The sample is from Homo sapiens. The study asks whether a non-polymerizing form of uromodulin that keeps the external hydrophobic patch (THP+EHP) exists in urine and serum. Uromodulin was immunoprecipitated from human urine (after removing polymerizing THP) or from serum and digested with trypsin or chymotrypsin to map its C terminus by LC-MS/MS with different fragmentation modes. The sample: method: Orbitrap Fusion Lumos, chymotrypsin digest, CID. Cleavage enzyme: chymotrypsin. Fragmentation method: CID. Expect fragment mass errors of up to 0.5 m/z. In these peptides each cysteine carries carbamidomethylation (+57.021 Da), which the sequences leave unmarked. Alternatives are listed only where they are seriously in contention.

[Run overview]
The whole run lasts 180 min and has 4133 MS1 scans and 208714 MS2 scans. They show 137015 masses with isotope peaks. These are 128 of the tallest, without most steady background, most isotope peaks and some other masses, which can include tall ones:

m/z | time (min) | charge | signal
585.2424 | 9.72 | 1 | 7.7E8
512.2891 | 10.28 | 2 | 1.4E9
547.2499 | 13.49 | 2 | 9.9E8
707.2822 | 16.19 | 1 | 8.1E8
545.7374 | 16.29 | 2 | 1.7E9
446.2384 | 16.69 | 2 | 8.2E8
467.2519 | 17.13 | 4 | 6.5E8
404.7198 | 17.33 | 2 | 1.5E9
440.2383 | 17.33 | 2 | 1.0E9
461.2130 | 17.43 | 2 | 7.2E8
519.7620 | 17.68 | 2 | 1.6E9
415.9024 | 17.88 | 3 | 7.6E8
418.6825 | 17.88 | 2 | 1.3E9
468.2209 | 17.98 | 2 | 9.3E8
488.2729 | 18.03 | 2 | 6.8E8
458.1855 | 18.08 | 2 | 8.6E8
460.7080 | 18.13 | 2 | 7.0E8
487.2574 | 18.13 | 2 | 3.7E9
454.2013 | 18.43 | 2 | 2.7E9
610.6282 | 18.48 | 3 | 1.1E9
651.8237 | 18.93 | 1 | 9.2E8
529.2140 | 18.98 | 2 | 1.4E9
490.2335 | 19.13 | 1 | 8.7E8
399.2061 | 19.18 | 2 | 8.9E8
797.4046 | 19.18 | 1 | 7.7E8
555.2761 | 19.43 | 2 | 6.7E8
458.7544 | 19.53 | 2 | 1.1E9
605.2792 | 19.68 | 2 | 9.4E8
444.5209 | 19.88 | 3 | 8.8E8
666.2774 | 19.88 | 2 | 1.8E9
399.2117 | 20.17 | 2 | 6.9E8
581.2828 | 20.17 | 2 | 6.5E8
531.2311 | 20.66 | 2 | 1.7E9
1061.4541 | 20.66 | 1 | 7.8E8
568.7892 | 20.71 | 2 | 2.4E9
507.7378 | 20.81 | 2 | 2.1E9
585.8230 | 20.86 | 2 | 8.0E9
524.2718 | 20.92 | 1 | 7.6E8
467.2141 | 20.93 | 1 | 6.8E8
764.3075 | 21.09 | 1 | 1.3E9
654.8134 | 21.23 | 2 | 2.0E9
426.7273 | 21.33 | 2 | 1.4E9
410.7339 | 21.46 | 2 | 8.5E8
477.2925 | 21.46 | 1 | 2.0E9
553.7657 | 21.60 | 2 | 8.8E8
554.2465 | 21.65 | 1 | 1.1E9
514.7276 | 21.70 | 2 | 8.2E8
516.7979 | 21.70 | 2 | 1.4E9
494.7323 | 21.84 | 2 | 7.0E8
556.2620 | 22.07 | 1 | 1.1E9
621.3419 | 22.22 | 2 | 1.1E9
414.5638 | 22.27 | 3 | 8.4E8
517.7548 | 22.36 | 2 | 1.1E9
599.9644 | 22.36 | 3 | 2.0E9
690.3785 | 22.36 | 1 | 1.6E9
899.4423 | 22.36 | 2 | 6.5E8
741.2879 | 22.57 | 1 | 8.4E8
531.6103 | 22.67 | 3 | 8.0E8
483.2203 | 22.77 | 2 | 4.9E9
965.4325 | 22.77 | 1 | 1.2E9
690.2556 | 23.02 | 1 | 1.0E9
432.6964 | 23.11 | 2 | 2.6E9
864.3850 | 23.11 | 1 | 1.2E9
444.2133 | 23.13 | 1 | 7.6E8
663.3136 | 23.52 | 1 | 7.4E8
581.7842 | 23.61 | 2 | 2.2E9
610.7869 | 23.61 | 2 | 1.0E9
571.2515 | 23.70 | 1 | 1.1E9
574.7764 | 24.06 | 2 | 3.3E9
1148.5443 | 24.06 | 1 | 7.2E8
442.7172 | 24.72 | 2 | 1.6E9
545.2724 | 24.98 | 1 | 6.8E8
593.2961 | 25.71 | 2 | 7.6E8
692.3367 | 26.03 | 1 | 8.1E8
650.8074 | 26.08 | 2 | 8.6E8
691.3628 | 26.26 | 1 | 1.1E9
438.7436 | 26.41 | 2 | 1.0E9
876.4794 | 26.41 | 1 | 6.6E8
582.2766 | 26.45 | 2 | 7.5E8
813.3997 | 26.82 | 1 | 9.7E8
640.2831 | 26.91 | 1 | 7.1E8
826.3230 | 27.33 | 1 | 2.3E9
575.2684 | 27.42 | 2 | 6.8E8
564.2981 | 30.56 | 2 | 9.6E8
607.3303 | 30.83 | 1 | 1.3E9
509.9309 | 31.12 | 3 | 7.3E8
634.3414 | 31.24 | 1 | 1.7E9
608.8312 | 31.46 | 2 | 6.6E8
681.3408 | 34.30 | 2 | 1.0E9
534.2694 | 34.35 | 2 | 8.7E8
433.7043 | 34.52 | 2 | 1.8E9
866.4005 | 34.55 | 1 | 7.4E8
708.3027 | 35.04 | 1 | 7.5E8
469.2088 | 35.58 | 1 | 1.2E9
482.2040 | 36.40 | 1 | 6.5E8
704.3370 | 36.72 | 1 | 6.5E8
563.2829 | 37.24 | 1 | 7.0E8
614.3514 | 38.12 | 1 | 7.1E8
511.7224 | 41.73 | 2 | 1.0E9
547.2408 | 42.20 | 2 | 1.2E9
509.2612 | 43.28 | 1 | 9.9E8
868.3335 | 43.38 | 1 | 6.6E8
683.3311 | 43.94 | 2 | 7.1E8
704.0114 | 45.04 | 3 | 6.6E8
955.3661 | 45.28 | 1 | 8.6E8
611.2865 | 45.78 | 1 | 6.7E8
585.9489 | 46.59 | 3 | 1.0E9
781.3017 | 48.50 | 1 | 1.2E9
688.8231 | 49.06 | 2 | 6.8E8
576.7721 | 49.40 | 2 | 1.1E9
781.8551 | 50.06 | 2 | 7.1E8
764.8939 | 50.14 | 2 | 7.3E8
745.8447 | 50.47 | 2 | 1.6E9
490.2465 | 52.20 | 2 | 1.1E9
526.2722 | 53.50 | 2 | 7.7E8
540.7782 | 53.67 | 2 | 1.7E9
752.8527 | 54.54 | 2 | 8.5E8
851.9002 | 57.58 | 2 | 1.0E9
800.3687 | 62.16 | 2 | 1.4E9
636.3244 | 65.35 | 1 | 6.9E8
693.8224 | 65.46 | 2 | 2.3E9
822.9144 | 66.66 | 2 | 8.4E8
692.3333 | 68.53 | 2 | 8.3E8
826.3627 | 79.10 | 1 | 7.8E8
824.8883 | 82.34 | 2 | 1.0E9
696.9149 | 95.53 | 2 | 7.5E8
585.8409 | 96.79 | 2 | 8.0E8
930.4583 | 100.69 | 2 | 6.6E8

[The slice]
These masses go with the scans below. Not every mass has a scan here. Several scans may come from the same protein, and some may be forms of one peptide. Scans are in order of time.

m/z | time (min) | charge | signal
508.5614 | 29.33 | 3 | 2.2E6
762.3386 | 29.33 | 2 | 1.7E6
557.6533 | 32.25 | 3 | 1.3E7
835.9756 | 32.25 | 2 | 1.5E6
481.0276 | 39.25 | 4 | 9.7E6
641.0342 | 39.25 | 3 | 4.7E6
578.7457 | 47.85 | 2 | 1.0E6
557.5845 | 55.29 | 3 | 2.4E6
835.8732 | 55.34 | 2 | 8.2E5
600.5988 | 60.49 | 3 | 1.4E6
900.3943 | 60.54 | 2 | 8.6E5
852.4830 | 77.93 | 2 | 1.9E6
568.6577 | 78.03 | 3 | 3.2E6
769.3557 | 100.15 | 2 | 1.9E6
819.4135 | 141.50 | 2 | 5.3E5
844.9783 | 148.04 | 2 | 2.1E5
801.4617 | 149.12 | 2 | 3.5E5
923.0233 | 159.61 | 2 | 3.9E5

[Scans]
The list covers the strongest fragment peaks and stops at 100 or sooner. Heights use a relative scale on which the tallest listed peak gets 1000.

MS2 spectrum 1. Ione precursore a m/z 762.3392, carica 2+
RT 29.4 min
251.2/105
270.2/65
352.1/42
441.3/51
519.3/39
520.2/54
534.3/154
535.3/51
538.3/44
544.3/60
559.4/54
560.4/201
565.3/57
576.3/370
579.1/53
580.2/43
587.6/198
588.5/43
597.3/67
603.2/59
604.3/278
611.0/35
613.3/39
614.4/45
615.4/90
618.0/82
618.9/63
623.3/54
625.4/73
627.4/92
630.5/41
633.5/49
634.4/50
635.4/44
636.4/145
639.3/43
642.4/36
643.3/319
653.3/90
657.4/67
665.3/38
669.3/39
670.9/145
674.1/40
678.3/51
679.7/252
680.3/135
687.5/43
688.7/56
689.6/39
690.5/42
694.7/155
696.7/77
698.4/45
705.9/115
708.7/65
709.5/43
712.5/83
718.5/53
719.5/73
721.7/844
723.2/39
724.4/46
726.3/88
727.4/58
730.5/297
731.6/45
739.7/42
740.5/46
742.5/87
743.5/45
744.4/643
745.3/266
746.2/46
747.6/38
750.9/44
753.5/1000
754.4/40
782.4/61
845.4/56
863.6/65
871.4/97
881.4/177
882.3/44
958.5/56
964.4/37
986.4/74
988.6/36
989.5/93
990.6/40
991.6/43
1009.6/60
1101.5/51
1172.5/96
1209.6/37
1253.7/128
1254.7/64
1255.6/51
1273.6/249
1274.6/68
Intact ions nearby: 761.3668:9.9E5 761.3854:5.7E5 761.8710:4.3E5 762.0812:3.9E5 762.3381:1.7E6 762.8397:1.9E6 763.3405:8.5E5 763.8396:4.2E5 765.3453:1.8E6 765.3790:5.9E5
Assignments:
b(2): 251.2
b(3): 352.1
b(5)-H2O: 520.2
b(5): 538.3
y(5): 643.3
b(6): 653.3
y(12)^2: 705.9
y(6)-H2O: 724.4
y(6): 742.5
y(6) isotope: 743.5
precursor-H2O^2: 753.5
b(7): 782.4
y(7): 871.4
b(8): 881.4
b(8) isotope: 882.3
y(8): 986.4
b(9)-H2O: 991.6
b(9): 1009.6
y(9): 1101.5
y(10): 1172.5
b(11)-H2O: 1253.7
y(11): 1273.6
y(11) isotope: 1274.6
Suggested sequence: IHTADDEVKM[Oxidation]DSF
Est. probability: 0.99
Could also be: none in contention

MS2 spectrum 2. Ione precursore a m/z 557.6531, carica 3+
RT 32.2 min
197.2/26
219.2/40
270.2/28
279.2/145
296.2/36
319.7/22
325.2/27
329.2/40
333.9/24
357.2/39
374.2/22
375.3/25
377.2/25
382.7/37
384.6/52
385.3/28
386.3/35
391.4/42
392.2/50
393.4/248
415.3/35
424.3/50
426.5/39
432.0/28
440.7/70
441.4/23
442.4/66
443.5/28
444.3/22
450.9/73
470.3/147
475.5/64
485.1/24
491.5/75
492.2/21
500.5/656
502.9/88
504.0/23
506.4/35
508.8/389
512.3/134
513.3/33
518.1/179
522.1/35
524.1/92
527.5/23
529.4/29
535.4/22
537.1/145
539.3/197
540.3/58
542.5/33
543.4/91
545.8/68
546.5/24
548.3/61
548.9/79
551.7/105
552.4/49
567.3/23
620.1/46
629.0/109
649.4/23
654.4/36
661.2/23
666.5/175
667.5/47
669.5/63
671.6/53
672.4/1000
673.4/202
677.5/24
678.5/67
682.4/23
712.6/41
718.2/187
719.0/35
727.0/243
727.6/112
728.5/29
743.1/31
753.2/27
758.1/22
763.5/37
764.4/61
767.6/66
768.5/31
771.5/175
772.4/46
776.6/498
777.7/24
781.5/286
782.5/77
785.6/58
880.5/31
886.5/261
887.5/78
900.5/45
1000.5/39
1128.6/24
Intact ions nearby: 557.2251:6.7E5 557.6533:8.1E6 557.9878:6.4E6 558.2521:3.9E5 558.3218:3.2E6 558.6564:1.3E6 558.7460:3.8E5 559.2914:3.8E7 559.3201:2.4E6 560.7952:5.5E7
Assignments:
y(2): 219.2
b(2): 270.2
b(5)^2: 279.2
b(3): 357.2
b(7)^2: 386.3
y(7)^2: 393.4
y(4): 415.3
b(4): 470.3
y(9)^2: 500.5
b(14)^3: 518.1
b(5)-H2O: 539.3
y(5): 543.4
precursor-H2O^3: 551.7
b(11)^2: 629.0
b(6): 672.4
b(6) isotope: 673.4
b(13)-H2O^2: 718.2
b(13)^2: 727.0
b(7): 771.5
b(7) isotope: 772.4
b(14)^2: 776.6
y(7): 785.6
b(8): 886.5
b(8) isotope: 887.5
y(8): 900.5
b(9): 1000.5
b(10): 1128.6
Suggested sequence: RISISDVDNKKPVVT
Est. probability: 0.99
Could also be: none in contention

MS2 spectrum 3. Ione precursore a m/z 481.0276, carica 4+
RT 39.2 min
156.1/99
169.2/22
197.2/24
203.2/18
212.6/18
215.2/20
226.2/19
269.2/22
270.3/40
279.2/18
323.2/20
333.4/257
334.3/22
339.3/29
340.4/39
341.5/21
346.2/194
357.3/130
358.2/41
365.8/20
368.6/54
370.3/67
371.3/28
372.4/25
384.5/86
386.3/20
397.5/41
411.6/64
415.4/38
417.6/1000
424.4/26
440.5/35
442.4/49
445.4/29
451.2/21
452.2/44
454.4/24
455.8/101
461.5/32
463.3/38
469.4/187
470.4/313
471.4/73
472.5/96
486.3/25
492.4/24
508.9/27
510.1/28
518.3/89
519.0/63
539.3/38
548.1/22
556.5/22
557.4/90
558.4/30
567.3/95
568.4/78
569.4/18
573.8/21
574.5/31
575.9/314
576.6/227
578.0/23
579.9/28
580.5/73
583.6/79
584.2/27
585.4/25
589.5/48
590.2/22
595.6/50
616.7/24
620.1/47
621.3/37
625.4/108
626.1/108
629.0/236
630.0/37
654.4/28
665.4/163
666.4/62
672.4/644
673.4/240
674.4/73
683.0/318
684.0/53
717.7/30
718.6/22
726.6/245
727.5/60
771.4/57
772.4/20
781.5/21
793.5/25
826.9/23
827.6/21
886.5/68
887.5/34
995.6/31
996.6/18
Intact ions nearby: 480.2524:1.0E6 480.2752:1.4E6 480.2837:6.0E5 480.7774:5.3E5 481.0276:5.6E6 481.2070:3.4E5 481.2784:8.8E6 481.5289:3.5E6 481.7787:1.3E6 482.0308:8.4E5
Compared with scan 2, the neutral mass is about 250.14 Da heavier. The peaks in common include that scan's b(2), b(3), b(4), b(6), b(7), b(8) and b(11)^2. Shifted by that mass, divided by the ion's charge: scan 2's y(2) to 469.4 (y(4) here), y(4) to 665.4 (y(6) here), y(5) to 793.5 (y(7) here), y(9)^2 to 625.4 (y(11)^2 here).
Assignments:
y(1): 156.1
y(2): 269.2
b(2): 270.3
y(6)^2: 333.4
y(9)^3: 346.2
b(3): 357.3
b(3) isotope: 358.2
y(3): 370.3
y(10)^3: 384.5
y(11)^3: 417.6
y(12)^3: 455.8
y(4): 469.4
b(4): 470.4
b(4) isotope: 471.4
y(9)^2 or b(14)^3: 518.3
b(5): 557.4
b(5) isotope: 558.4
y(10)^2: 575.9
y(11)^2: 625.4
b(11)^2: 629.0
b(6)-H2O: 654.4
y(6): 665.4
y(6) isotope: 666.4
b(6): 672.4
b(6) isotope: 673.4
y(12)^2: 683.0
y(13)^2: 726.6
b(7): 771.4
b(7) isotope: 772.4
y(7): 793.5
b(8): 886.5
b(8) isotope: 887.5
Suggested sequence: RISISDVDNKKPVVTIH
Est. probability: 0.99
Could also be: none in contention

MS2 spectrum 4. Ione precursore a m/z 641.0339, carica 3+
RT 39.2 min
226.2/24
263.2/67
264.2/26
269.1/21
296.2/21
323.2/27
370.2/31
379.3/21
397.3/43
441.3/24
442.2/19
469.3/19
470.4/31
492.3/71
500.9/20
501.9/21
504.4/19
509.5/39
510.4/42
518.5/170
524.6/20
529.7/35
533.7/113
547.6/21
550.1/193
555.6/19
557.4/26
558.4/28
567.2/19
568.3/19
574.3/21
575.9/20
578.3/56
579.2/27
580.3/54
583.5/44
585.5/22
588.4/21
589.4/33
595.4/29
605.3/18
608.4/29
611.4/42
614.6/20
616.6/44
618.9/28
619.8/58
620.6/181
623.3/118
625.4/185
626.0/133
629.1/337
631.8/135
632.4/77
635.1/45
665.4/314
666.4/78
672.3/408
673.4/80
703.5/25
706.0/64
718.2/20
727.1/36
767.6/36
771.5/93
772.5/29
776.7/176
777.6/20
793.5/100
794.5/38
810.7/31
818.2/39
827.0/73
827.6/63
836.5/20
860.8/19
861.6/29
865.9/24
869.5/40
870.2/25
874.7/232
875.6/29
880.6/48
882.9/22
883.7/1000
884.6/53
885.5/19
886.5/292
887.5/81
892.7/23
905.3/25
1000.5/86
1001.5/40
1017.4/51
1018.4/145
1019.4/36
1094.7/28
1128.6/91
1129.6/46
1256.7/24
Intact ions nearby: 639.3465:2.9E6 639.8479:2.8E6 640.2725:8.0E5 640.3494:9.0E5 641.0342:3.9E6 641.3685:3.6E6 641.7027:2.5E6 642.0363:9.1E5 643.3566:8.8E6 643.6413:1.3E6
Same neutral mass as scan 3, at another charge and at about the same time. The peaks in common include scan 3's b(8), b(11)^2, y(2), y(3), y(4), y(6), y(7) and y(11)^2.
Assignments:
y(2): 269.1
y(3): 370.2
y(4): 469.3
b(4): 470.4
y(9)^2: 518.5
b(5): 557.4
y(11)^2: 625.4
b(11)^2: 629.1
y(6): 665.4
y(6) isotope: 666.4
b(6): 672.3
b(6) isotope: 673.4
b(7): 771.5
b(7) isotope: 772.5
b(14)^2: 776.7
y(7): 793.5
y(7) isotope: 794.5
b(16)-H2O^2 or y(16)-NH3^2: 874.7
b(16)^2: 883.7
b(8): 886.5
b(8) isotope: 887.5
b(9): 1000.5
b(9) isotope: 1001.5
b(10): 1128.6
b(10) isotope: 1129.6
b(11): 1256.7
Suggested sequence: RISISDVDNKKPVVTIH
Est. probability: 0.99
Could also be: none in contention

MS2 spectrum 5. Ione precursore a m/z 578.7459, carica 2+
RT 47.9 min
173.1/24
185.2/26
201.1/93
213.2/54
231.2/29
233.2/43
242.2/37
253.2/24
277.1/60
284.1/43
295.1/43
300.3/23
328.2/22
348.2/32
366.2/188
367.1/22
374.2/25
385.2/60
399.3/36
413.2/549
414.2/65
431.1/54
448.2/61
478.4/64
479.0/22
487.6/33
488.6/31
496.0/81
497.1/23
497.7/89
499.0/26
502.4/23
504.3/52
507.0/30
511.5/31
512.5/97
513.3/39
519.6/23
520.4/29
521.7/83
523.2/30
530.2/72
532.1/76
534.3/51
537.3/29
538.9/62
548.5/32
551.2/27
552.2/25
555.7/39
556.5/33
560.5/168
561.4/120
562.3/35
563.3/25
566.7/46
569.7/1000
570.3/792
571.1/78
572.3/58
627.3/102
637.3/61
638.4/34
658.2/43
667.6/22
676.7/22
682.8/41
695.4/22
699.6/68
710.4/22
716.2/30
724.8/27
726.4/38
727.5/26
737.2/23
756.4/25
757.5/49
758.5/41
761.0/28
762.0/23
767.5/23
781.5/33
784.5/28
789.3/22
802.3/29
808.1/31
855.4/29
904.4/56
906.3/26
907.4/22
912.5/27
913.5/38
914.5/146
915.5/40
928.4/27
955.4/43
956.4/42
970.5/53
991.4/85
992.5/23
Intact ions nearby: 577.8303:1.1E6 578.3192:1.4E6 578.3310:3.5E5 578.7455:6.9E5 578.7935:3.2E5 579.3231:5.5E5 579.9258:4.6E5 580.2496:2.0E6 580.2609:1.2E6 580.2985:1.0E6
Assignments:
y(2): 253.2
b(3)-H2O: 284.1
b(4)-H2O: 413.2
b(4)-H2O isotope: 414.2
b(4): 431.1
b(5): 530.2
precursor-H2O^2: 569.7
y(5): 627.3
b(6): 658.2
y(6): 726.4
b(7): 789.3
y(7): 855.4
b(8): 904.4
y(8): 970.5
b(9): 991.4
b(9) isotope: 992.5
Suggested sequence: ADDEVKMDSF
Est. probability: 0.99
Could also be: none in contention

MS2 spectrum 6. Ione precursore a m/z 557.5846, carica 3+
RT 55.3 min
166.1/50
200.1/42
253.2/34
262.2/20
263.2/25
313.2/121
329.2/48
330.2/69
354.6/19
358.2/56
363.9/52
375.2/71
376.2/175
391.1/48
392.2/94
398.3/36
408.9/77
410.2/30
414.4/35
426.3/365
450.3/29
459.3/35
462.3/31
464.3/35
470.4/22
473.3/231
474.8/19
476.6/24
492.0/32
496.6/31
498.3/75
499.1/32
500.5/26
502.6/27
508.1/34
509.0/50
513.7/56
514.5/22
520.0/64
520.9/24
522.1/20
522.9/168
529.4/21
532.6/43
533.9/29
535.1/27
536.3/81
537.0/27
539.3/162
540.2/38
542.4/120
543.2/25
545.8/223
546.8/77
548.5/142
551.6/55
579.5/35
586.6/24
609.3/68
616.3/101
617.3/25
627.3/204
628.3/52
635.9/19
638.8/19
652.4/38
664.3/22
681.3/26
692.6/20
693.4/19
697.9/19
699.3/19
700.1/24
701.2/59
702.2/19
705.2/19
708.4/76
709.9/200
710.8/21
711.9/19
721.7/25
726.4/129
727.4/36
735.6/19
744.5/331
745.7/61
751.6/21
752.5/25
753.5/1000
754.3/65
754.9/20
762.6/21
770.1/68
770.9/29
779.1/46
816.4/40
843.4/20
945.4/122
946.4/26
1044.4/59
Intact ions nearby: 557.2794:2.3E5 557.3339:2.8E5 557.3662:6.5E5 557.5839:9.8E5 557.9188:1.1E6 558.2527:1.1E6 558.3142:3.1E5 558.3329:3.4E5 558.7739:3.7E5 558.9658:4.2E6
Relative to scan 5, this peptide measures about 514.25 Da heavier. Recurring here: that scan's y(2), y(5) and y(6). Shifted by that mass: scan 5's b(4) to 945.4 (b(8) here), b(5) to 1044.4 (b(9) here).
Assignments:
y(1): 166.1
y(2): 253.2
b(8)^2: 473.3
b(9)^2: 522.9
y(5): 627.3
y(5) isotope: 628.3
b(12)^2: 709.9
y(6): 726.4
y(6) isotope: 727.4
b(13)-H2O^2: 744.5
b(13)^2: 753.5
b(7): 816.4
b(8): 945.4
b(8) isotope: 946.4
b(9): 1044.4
Suggested sequence: YIHTADDEVKMDSF
Est. probability: 0.99
Could also be: none in contention

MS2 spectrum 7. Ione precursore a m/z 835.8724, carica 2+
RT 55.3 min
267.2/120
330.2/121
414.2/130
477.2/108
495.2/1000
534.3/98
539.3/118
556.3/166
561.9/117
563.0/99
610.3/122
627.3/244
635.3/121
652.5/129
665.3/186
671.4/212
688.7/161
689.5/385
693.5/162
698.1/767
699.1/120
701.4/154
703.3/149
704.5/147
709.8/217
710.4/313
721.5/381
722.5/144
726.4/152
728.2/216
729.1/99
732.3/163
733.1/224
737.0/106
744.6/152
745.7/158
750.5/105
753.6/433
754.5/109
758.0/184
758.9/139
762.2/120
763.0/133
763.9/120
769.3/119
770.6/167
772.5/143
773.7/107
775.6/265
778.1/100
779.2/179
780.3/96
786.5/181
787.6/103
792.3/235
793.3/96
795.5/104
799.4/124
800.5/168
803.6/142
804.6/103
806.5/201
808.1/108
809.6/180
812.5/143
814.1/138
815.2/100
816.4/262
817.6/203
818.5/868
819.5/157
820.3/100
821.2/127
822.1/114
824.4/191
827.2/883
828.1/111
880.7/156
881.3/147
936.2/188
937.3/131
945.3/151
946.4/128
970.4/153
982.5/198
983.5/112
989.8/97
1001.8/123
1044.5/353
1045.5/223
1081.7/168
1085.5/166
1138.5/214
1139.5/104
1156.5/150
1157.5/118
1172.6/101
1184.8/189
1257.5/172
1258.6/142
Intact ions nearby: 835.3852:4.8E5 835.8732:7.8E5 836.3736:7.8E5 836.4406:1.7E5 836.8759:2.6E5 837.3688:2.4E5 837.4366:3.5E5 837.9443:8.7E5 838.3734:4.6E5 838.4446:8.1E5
The same neutral mass as scan 6, in a different charge state and at about the same time. Shared peaks include scan 6's b(7), b(8), b(9), b(13)^2, y(5) and y(6).
Assignments:
b(3): 414.2
y(5): 627.3
y(12)^2: 698.1
b(6): 701.4
y(6): 726.4
b(13)^2: 753.6
b(7): 816.4
precursor-H2O^2: 827.2
b(8): 945.3
y(8): 970.4
b(9): 1044.5
b(9) isotope: 1045.5
y(9): 1085.5
y(10): 1156.5
y(10) isotope: 1157.5
b(10): 1172.6
y(11): 1257.5
y(11) isotope: 1258.6
Suggested sequence: YIHTADDEVKMDSF
Est. probability: 0.99
Could also be: none in contention

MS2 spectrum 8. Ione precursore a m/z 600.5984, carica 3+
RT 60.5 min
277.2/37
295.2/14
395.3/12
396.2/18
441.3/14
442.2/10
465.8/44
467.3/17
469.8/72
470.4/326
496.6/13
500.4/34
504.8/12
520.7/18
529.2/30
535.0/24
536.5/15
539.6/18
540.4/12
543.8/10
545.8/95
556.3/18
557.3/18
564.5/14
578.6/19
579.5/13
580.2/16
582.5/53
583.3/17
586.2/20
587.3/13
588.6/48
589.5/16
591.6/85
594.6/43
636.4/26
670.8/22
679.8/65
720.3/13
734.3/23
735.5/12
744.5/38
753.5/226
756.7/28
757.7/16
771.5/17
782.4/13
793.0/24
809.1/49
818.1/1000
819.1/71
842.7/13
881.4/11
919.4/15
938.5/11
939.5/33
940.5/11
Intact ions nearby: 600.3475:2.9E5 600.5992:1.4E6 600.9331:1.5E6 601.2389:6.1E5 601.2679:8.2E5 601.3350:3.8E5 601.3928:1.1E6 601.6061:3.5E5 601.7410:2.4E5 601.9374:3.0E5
Assignments:
y(2)-H2O: 277.2
y(4): 529.2
b(14)^3: 545.8
b(11)^2: 636.4
b(12)-H2O^2: 670.8
b(12)^2: 679.8
b(13)^2: 753.5
b(14)^2: 818.1
Suggested sequence: IHTADDEVKM[Oxidation]DSFEF
Est. probability: 0.99
Could also be: none in contention

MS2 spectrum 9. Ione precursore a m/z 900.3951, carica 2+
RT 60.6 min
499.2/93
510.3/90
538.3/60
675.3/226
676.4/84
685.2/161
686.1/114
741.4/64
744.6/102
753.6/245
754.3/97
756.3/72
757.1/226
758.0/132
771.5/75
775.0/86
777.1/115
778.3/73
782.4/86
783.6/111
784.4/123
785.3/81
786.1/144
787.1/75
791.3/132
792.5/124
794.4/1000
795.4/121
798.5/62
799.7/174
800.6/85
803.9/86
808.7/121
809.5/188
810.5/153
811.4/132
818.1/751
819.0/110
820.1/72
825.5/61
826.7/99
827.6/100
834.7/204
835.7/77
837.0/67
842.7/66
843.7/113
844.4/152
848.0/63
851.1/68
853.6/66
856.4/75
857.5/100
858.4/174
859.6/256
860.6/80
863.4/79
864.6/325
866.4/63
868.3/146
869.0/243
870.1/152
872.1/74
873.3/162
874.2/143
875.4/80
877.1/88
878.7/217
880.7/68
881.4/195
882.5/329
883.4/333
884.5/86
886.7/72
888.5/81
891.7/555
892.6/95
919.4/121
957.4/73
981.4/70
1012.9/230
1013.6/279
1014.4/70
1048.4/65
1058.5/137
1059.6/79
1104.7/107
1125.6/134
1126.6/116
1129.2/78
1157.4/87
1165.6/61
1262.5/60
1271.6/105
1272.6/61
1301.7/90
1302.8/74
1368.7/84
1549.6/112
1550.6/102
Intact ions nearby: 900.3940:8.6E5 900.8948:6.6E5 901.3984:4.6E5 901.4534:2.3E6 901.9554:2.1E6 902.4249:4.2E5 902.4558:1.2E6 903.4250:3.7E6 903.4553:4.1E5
Compared with scan 1, the neutral mass is about 276.11 Da heavier. The peaks in common include scan 1's b(5), b(7) and b(8). Shifted by that mass: that scan's y(5) to 919.4 (y(7) here), y(8) to 1262.5 (y(10) here), y(11) to 1549.6 (y(13) here).
Assignments:
a(5): 510.3
b(5): 538.3
b(7): 782.4
y(6): 791.3
b(14)^2: 818.1
b(8)-H2O: 863.4
b(8): 881.4
precursor-H2O^2: 891.7
y(7): 919.4
a(9): 981.4
y(10): 1262.5
b(11): 1271.6
b(11) isotope: 1272.6
y(13): 1549.6
y(13) isotope: 1550.6
Suggested sequence: IHTADDEVKM[Oxidation]DSFEF
Est. probability: 0.99
Could also be: none in contention

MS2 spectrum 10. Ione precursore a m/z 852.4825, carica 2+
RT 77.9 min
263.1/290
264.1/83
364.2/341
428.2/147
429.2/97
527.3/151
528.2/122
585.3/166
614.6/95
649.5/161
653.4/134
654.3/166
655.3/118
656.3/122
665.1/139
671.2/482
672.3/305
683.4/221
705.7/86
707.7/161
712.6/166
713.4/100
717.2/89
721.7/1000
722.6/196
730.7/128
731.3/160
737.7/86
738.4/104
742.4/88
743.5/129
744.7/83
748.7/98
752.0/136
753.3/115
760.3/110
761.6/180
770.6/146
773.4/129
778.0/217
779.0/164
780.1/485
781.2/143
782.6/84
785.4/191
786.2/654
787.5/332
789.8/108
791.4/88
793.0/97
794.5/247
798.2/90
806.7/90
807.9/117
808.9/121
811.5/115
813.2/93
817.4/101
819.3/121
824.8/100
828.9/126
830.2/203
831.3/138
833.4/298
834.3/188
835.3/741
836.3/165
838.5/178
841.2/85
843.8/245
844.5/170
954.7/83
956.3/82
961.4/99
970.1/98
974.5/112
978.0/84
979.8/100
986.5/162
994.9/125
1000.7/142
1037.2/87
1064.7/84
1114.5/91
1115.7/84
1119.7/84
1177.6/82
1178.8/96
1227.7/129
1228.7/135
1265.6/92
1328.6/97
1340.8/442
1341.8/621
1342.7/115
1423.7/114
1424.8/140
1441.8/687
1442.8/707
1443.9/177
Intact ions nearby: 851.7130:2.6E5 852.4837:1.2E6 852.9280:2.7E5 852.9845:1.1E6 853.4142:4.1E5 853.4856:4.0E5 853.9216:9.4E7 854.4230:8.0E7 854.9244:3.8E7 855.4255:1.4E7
Assignments:
y(2): 263.1
y(3): 364.2
b(5): 527.3
b(6): 656.3
b(12)^2: 671.2
b(13)^2: 721.7
b(7): 743.5
y(8): 961.4
b(9): 986.5
b(10): 1114.5
y(10): 1177.6
b(11): 1227.7
b(12): 1340.8
b(13)-H2O: 1423.7
b(13)-NH3: 1424.8
b(13): 1441.8
b(13) isotope: 1442.8
Suggested sequence: KLVVSESENKLITPF
Est. probability: 0.99
Could also be: none in contention

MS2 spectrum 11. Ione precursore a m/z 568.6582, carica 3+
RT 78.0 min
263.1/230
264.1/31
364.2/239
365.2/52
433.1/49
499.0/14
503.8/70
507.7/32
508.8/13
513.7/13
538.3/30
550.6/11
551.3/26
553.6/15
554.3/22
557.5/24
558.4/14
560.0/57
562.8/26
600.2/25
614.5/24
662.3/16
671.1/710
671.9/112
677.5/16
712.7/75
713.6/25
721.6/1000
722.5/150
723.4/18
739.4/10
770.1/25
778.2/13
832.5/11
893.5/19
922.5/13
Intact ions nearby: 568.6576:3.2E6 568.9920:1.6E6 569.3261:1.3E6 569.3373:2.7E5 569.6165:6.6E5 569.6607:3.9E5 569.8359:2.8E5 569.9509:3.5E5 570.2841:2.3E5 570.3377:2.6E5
The same neutral mass as scan 10, at another charge and at about the same time. Shared peaks include scan 10's b(12)^2, b(13)^2, y(2) and y(3).
Assignments:
y(2): 263.1
y(3): 364.2
y(3) isotope: 365.2
precursor-H2O^3: 562.8
b(11)^2: 614.5
b(12)^2: 671.1
b(13)^2: 721.6
b(14)^2: 770.1
y(7): 832.5
Suggested sequence: KLVVSESENKLITPF
Est. probability: 0.99
Could also be: none in contention

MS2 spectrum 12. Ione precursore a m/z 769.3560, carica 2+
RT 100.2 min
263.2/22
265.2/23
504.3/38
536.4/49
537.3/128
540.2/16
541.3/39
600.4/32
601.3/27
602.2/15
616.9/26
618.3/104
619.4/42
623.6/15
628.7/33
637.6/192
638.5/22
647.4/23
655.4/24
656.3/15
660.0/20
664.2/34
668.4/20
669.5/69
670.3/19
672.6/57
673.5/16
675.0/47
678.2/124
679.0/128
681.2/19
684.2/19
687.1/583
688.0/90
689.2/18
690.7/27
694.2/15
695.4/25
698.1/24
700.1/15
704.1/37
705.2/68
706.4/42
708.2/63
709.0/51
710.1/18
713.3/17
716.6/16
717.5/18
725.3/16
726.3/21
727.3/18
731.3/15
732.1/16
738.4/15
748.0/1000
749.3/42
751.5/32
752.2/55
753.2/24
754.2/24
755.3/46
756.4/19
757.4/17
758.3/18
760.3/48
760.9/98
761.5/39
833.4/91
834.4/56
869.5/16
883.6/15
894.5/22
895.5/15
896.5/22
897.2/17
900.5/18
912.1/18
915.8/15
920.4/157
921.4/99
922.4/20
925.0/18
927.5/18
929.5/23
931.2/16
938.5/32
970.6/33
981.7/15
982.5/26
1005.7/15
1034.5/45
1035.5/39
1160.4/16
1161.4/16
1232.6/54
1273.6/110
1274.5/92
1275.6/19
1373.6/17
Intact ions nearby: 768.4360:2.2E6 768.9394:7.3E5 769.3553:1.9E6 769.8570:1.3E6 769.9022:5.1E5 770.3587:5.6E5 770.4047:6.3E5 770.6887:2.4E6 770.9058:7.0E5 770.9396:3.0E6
Assignments:
y(2): 265.2
b(5): 504.3
b(6)-H2O: 600.4
b(6): 618.3
b(6) isotope: 619.4
b(7): 705.2
y(7): 833.4
y(7) isotope: 834.4
y(8): 920.4
y(8) isotope: 921.4
y(9): 1034.5
b(12): 1273.6
b(12) isotope: 1274.5
Suggested sequence: STSDLNSPDENLVF
Est. probability: 0.90
Could also be: none in contention

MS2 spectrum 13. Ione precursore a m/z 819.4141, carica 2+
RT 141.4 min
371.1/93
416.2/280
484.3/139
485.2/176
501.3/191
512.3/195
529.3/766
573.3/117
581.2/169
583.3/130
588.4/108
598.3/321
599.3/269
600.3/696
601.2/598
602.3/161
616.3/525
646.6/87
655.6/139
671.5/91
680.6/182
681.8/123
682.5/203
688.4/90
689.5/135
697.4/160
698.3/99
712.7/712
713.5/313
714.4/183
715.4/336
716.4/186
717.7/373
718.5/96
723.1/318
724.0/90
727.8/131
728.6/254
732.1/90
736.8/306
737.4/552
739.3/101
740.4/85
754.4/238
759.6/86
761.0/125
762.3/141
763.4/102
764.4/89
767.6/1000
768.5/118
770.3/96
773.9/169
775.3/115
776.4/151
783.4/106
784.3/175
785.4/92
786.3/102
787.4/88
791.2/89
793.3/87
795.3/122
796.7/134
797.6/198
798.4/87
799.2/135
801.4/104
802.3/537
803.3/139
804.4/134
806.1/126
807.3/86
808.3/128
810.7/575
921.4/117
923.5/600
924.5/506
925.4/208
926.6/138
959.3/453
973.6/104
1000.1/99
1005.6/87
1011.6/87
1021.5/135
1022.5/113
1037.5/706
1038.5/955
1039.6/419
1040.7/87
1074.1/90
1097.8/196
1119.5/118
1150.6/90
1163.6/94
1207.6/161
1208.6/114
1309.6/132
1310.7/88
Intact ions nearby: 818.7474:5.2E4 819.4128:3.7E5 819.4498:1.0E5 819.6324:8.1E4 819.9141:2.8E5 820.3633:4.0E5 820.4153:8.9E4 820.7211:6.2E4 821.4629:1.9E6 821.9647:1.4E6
Assignments:
y(3): 485.2
b(6)-H2O or y(4)-NH3: 583.3
y(4): 600.3
y(12)^2: 712.7
b(7): 715.4
b(7) isotope: 716.4
precursor-H2O^2: 810.7
y(7): 923.5
b(10)-NH3: 1021.5
y(8): 1037.5
b(10): 1038.5
b(10) isotope: 1039.6
y(9): 1150.6
y(10): 1207.6
y(10) isotope: 1208.6
b(12): 1309.6
b(12) isotope: 1310.7
Suggested sequence: DVTDGINPLIDRYF
Est. probability: 0.99
Could also be: none in contention

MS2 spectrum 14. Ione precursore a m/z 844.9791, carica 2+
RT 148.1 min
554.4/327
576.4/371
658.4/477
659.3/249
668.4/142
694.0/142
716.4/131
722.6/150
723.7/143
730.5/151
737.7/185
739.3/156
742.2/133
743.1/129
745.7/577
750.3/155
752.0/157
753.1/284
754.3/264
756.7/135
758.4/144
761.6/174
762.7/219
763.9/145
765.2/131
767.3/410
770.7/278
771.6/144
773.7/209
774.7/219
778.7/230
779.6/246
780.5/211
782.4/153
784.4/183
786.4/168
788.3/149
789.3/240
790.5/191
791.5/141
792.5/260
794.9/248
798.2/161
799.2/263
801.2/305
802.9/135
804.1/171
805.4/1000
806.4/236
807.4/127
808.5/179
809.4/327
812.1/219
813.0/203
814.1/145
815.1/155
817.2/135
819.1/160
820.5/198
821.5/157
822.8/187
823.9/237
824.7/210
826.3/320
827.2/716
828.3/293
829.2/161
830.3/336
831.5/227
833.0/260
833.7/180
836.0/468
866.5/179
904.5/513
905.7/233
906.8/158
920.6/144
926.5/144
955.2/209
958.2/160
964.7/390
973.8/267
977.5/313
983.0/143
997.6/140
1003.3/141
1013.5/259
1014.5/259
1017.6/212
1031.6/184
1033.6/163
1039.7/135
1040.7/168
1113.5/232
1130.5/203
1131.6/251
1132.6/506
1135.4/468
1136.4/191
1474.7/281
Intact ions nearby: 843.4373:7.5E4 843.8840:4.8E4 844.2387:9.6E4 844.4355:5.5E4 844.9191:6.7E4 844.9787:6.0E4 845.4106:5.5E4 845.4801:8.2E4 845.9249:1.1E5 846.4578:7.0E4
Assignments:
y(6): 658.4
y(6) isotope: 659.3
y(7): 805.4
y(7) isotope: 806.4
precursor-H2O^2: 836.0
b(9)-H2O: 866.5
y(8): 904.5
b(10)-H2O: 1013.5
y(9): 1017.6
b(10): 1031.6
y(10): 1132.6
Suggested sequence: VSIGSIDIVFPDVISK
Est. probability: 0.90
Could also be: none in contention

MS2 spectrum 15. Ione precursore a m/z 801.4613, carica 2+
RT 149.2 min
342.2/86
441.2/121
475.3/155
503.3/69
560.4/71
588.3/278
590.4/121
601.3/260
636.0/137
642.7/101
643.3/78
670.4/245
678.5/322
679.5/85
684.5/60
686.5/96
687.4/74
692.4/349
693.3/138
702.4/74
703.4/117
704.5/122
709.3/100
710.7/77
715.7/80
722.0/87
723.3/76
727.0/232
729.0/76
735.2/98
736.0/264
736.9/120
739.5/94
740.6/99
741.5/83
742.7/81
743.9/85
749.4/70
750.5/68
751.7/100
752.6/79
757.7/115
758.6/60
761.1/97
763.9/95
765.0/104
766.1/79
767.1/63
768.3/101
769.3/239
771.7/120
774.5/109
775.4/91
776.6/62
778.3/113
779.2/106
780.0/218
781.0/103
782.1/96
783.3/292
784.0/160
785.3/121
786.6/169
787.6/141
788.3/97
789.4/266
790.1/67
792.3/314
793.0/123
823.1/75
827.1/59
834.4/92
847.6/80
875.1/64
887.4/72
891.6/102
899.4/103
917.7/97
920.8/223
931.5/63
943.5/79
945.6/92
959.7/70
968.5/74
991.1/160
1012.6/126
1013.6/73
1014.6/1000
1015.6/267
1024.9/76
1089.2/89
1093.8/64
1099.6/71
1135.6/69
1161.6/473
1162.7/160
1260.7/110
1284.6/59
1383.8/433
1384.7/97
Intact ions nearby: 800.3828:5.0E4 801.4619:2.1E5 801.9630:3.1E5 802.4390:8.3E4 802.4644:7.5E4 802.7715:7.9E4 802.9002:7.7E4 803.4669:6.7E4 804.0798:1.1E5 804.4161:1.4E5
Assignments:
b(3): 342.2
b(4): 441.2
y(5): 503.3
a(5): 560.4
b(5): 588.3
y(6): 590.4
y(13)-H2O^2: 678.5
b(13)^2: 692.4
y(7): 703.4
precursor-H2O^2: 792.3
b(8): 899.4
y(9): 917.7
b(9): 1012.6
b(9) isotope: 1013.6
y(10): 1014.6
y(10) isotope: 1015.6
b(10): 1099.6
y(11): 1161.6
y(11) isotope: 1162.7
y(12): 1260.7
b(12): 1284.6
b(13): 1383.8
b(13) isotope: 1384.7
Suggested sequence: IDIVFPDVISKGVSL
Est. probability: 0.99
Could also be: none in contention

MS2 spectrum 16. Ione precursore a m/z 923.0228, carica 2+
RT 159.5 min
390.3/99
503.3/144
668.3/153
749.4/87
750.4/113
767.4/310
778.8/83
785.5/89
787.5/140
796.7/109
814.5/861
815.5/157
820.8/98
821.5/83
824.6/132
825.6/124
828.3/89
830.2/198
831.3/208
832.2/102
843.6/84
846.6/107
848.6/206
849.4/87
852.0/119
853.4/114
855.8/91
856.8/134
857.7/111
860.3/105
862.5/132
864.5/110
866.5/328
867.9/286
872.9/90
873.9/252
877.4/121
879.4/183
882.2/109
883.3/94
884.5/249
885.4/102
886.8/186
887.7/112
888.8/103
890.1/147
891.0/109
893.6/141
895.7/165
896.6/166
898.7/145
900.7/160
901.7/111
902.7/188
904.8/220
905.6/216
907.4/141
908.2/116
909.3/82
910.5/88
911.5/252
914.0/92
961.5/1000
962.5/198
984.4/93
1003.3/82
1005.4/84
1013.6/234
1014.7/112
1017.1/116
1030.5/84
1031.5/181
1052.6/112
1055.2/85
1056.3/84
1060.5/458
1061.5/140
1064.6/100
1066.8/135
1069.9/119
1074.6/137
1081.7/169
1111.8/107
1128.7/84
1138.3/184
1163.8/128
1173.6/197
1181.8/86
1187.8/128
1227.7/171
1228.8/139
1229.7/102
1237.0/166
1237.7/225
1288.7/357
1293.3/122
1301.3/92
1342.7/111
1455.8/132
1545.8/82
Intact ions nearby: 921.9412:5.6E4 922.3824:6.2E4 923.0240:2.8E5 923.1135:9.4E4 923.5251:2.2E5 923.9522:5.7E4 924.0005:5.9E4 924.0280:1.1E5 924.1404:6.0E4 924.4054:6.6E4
Compared with scan 14, this peptide measures about 156.09 Da heavier. Shared peaks include that scan's b(10). Moved by the same mass: that scan's y(6) to 814.5 (y(8) here), y(7) to 961.5 (y(9) here), y(8) to 1060.5 (y(10) here), y(9) to 1173.6 (y(11) here), y(10) to 1288.7 (y(12) here).
Assignments:
y(4): 390.3
y(5): 503.3
b(8)-H2O: 767.4
b(8): 785.5
y(8): 814.5
y(8) isotope: 815.5
y(16)^2: 830.2
b(9)-H2O: 866.5
b(9): 884.5
b(9) isotope: 885.4
precursor-H2O^2: 914.0
y(9): 961.5
y(9) isotope: 962.5
b(10): 1031.5
y(10): 1060.5
y(10) isotope: 1061.5
y(11): 1173.6
y(12): 1288.7
b(13): 1342.7
b(14): 1455.8
y(15): 1545.8
Suggested sequence: VSIGSIDIVFPDVISKGV
Est. probability: 0.99
Could also be: none in contention

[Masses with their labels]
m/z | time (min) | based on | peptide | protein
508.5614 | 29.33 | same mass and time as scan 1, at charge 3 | IHTADDEVKM[Oxidation]DSF | FREM2
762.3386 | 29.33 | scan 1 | IHTADDEVKM[Oxidation]DSF | FREM2
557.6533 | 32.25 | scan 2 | RISISDVDNKKPVVT | FREM2
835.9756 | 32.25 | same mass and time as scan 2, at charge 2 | RISISDVDNKKPVVT | FREM2
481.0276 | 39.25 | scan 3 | RISISDVDNKKPVVTIH | FREM2
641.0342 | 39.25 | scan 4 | RISISDVDNKKPVVTIH | FREM2
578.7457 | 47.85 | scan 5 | ADDEVKMDSF | FREM2
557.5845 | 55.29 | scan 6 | YIHTADDEVKMDSF | FREM2
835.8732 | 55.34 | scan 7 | YIHTADDEVKMDSF | FREM2
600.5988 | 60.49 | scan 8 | IHTADDEVKM[Oxidation]DSFEF | FREM2
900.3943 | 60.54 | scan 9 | IHTADDEVKM[Oxidation]DSFEF | FREM2
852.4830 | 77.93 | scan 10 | KLVVSESENKLITPF | FREM2
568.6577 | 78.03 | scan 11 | KLVVSESENKLITPF | FREM2
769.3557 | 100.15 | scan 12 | STSDLNSPDENLVF | FREM2
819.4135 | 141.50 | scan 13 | DVTDGINPLIDRYF | FREM2
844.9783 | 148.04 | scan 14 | VSIGSIDIVFPDVISK | FREM2
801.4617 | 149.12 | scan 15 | IDIVFPDVISKGVSL | FREM2
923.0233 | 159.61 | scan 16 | VSIGSIDIVFPDVISKGV | FREM2

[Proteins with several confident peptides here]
- Scans 1, 2, 3, 4, 5, 6, 7, 8, 9, 10, 11, 12, 13, 14, 15 and 16: 12 peptides of FRAS1-related extracellular matrix protein 2 (FREM2, Q5SZK8). These scans cover residues 1397-1410, 1412-1431, 1445-1458, 1494-1509 and 1523-1554 of its 3169 residues.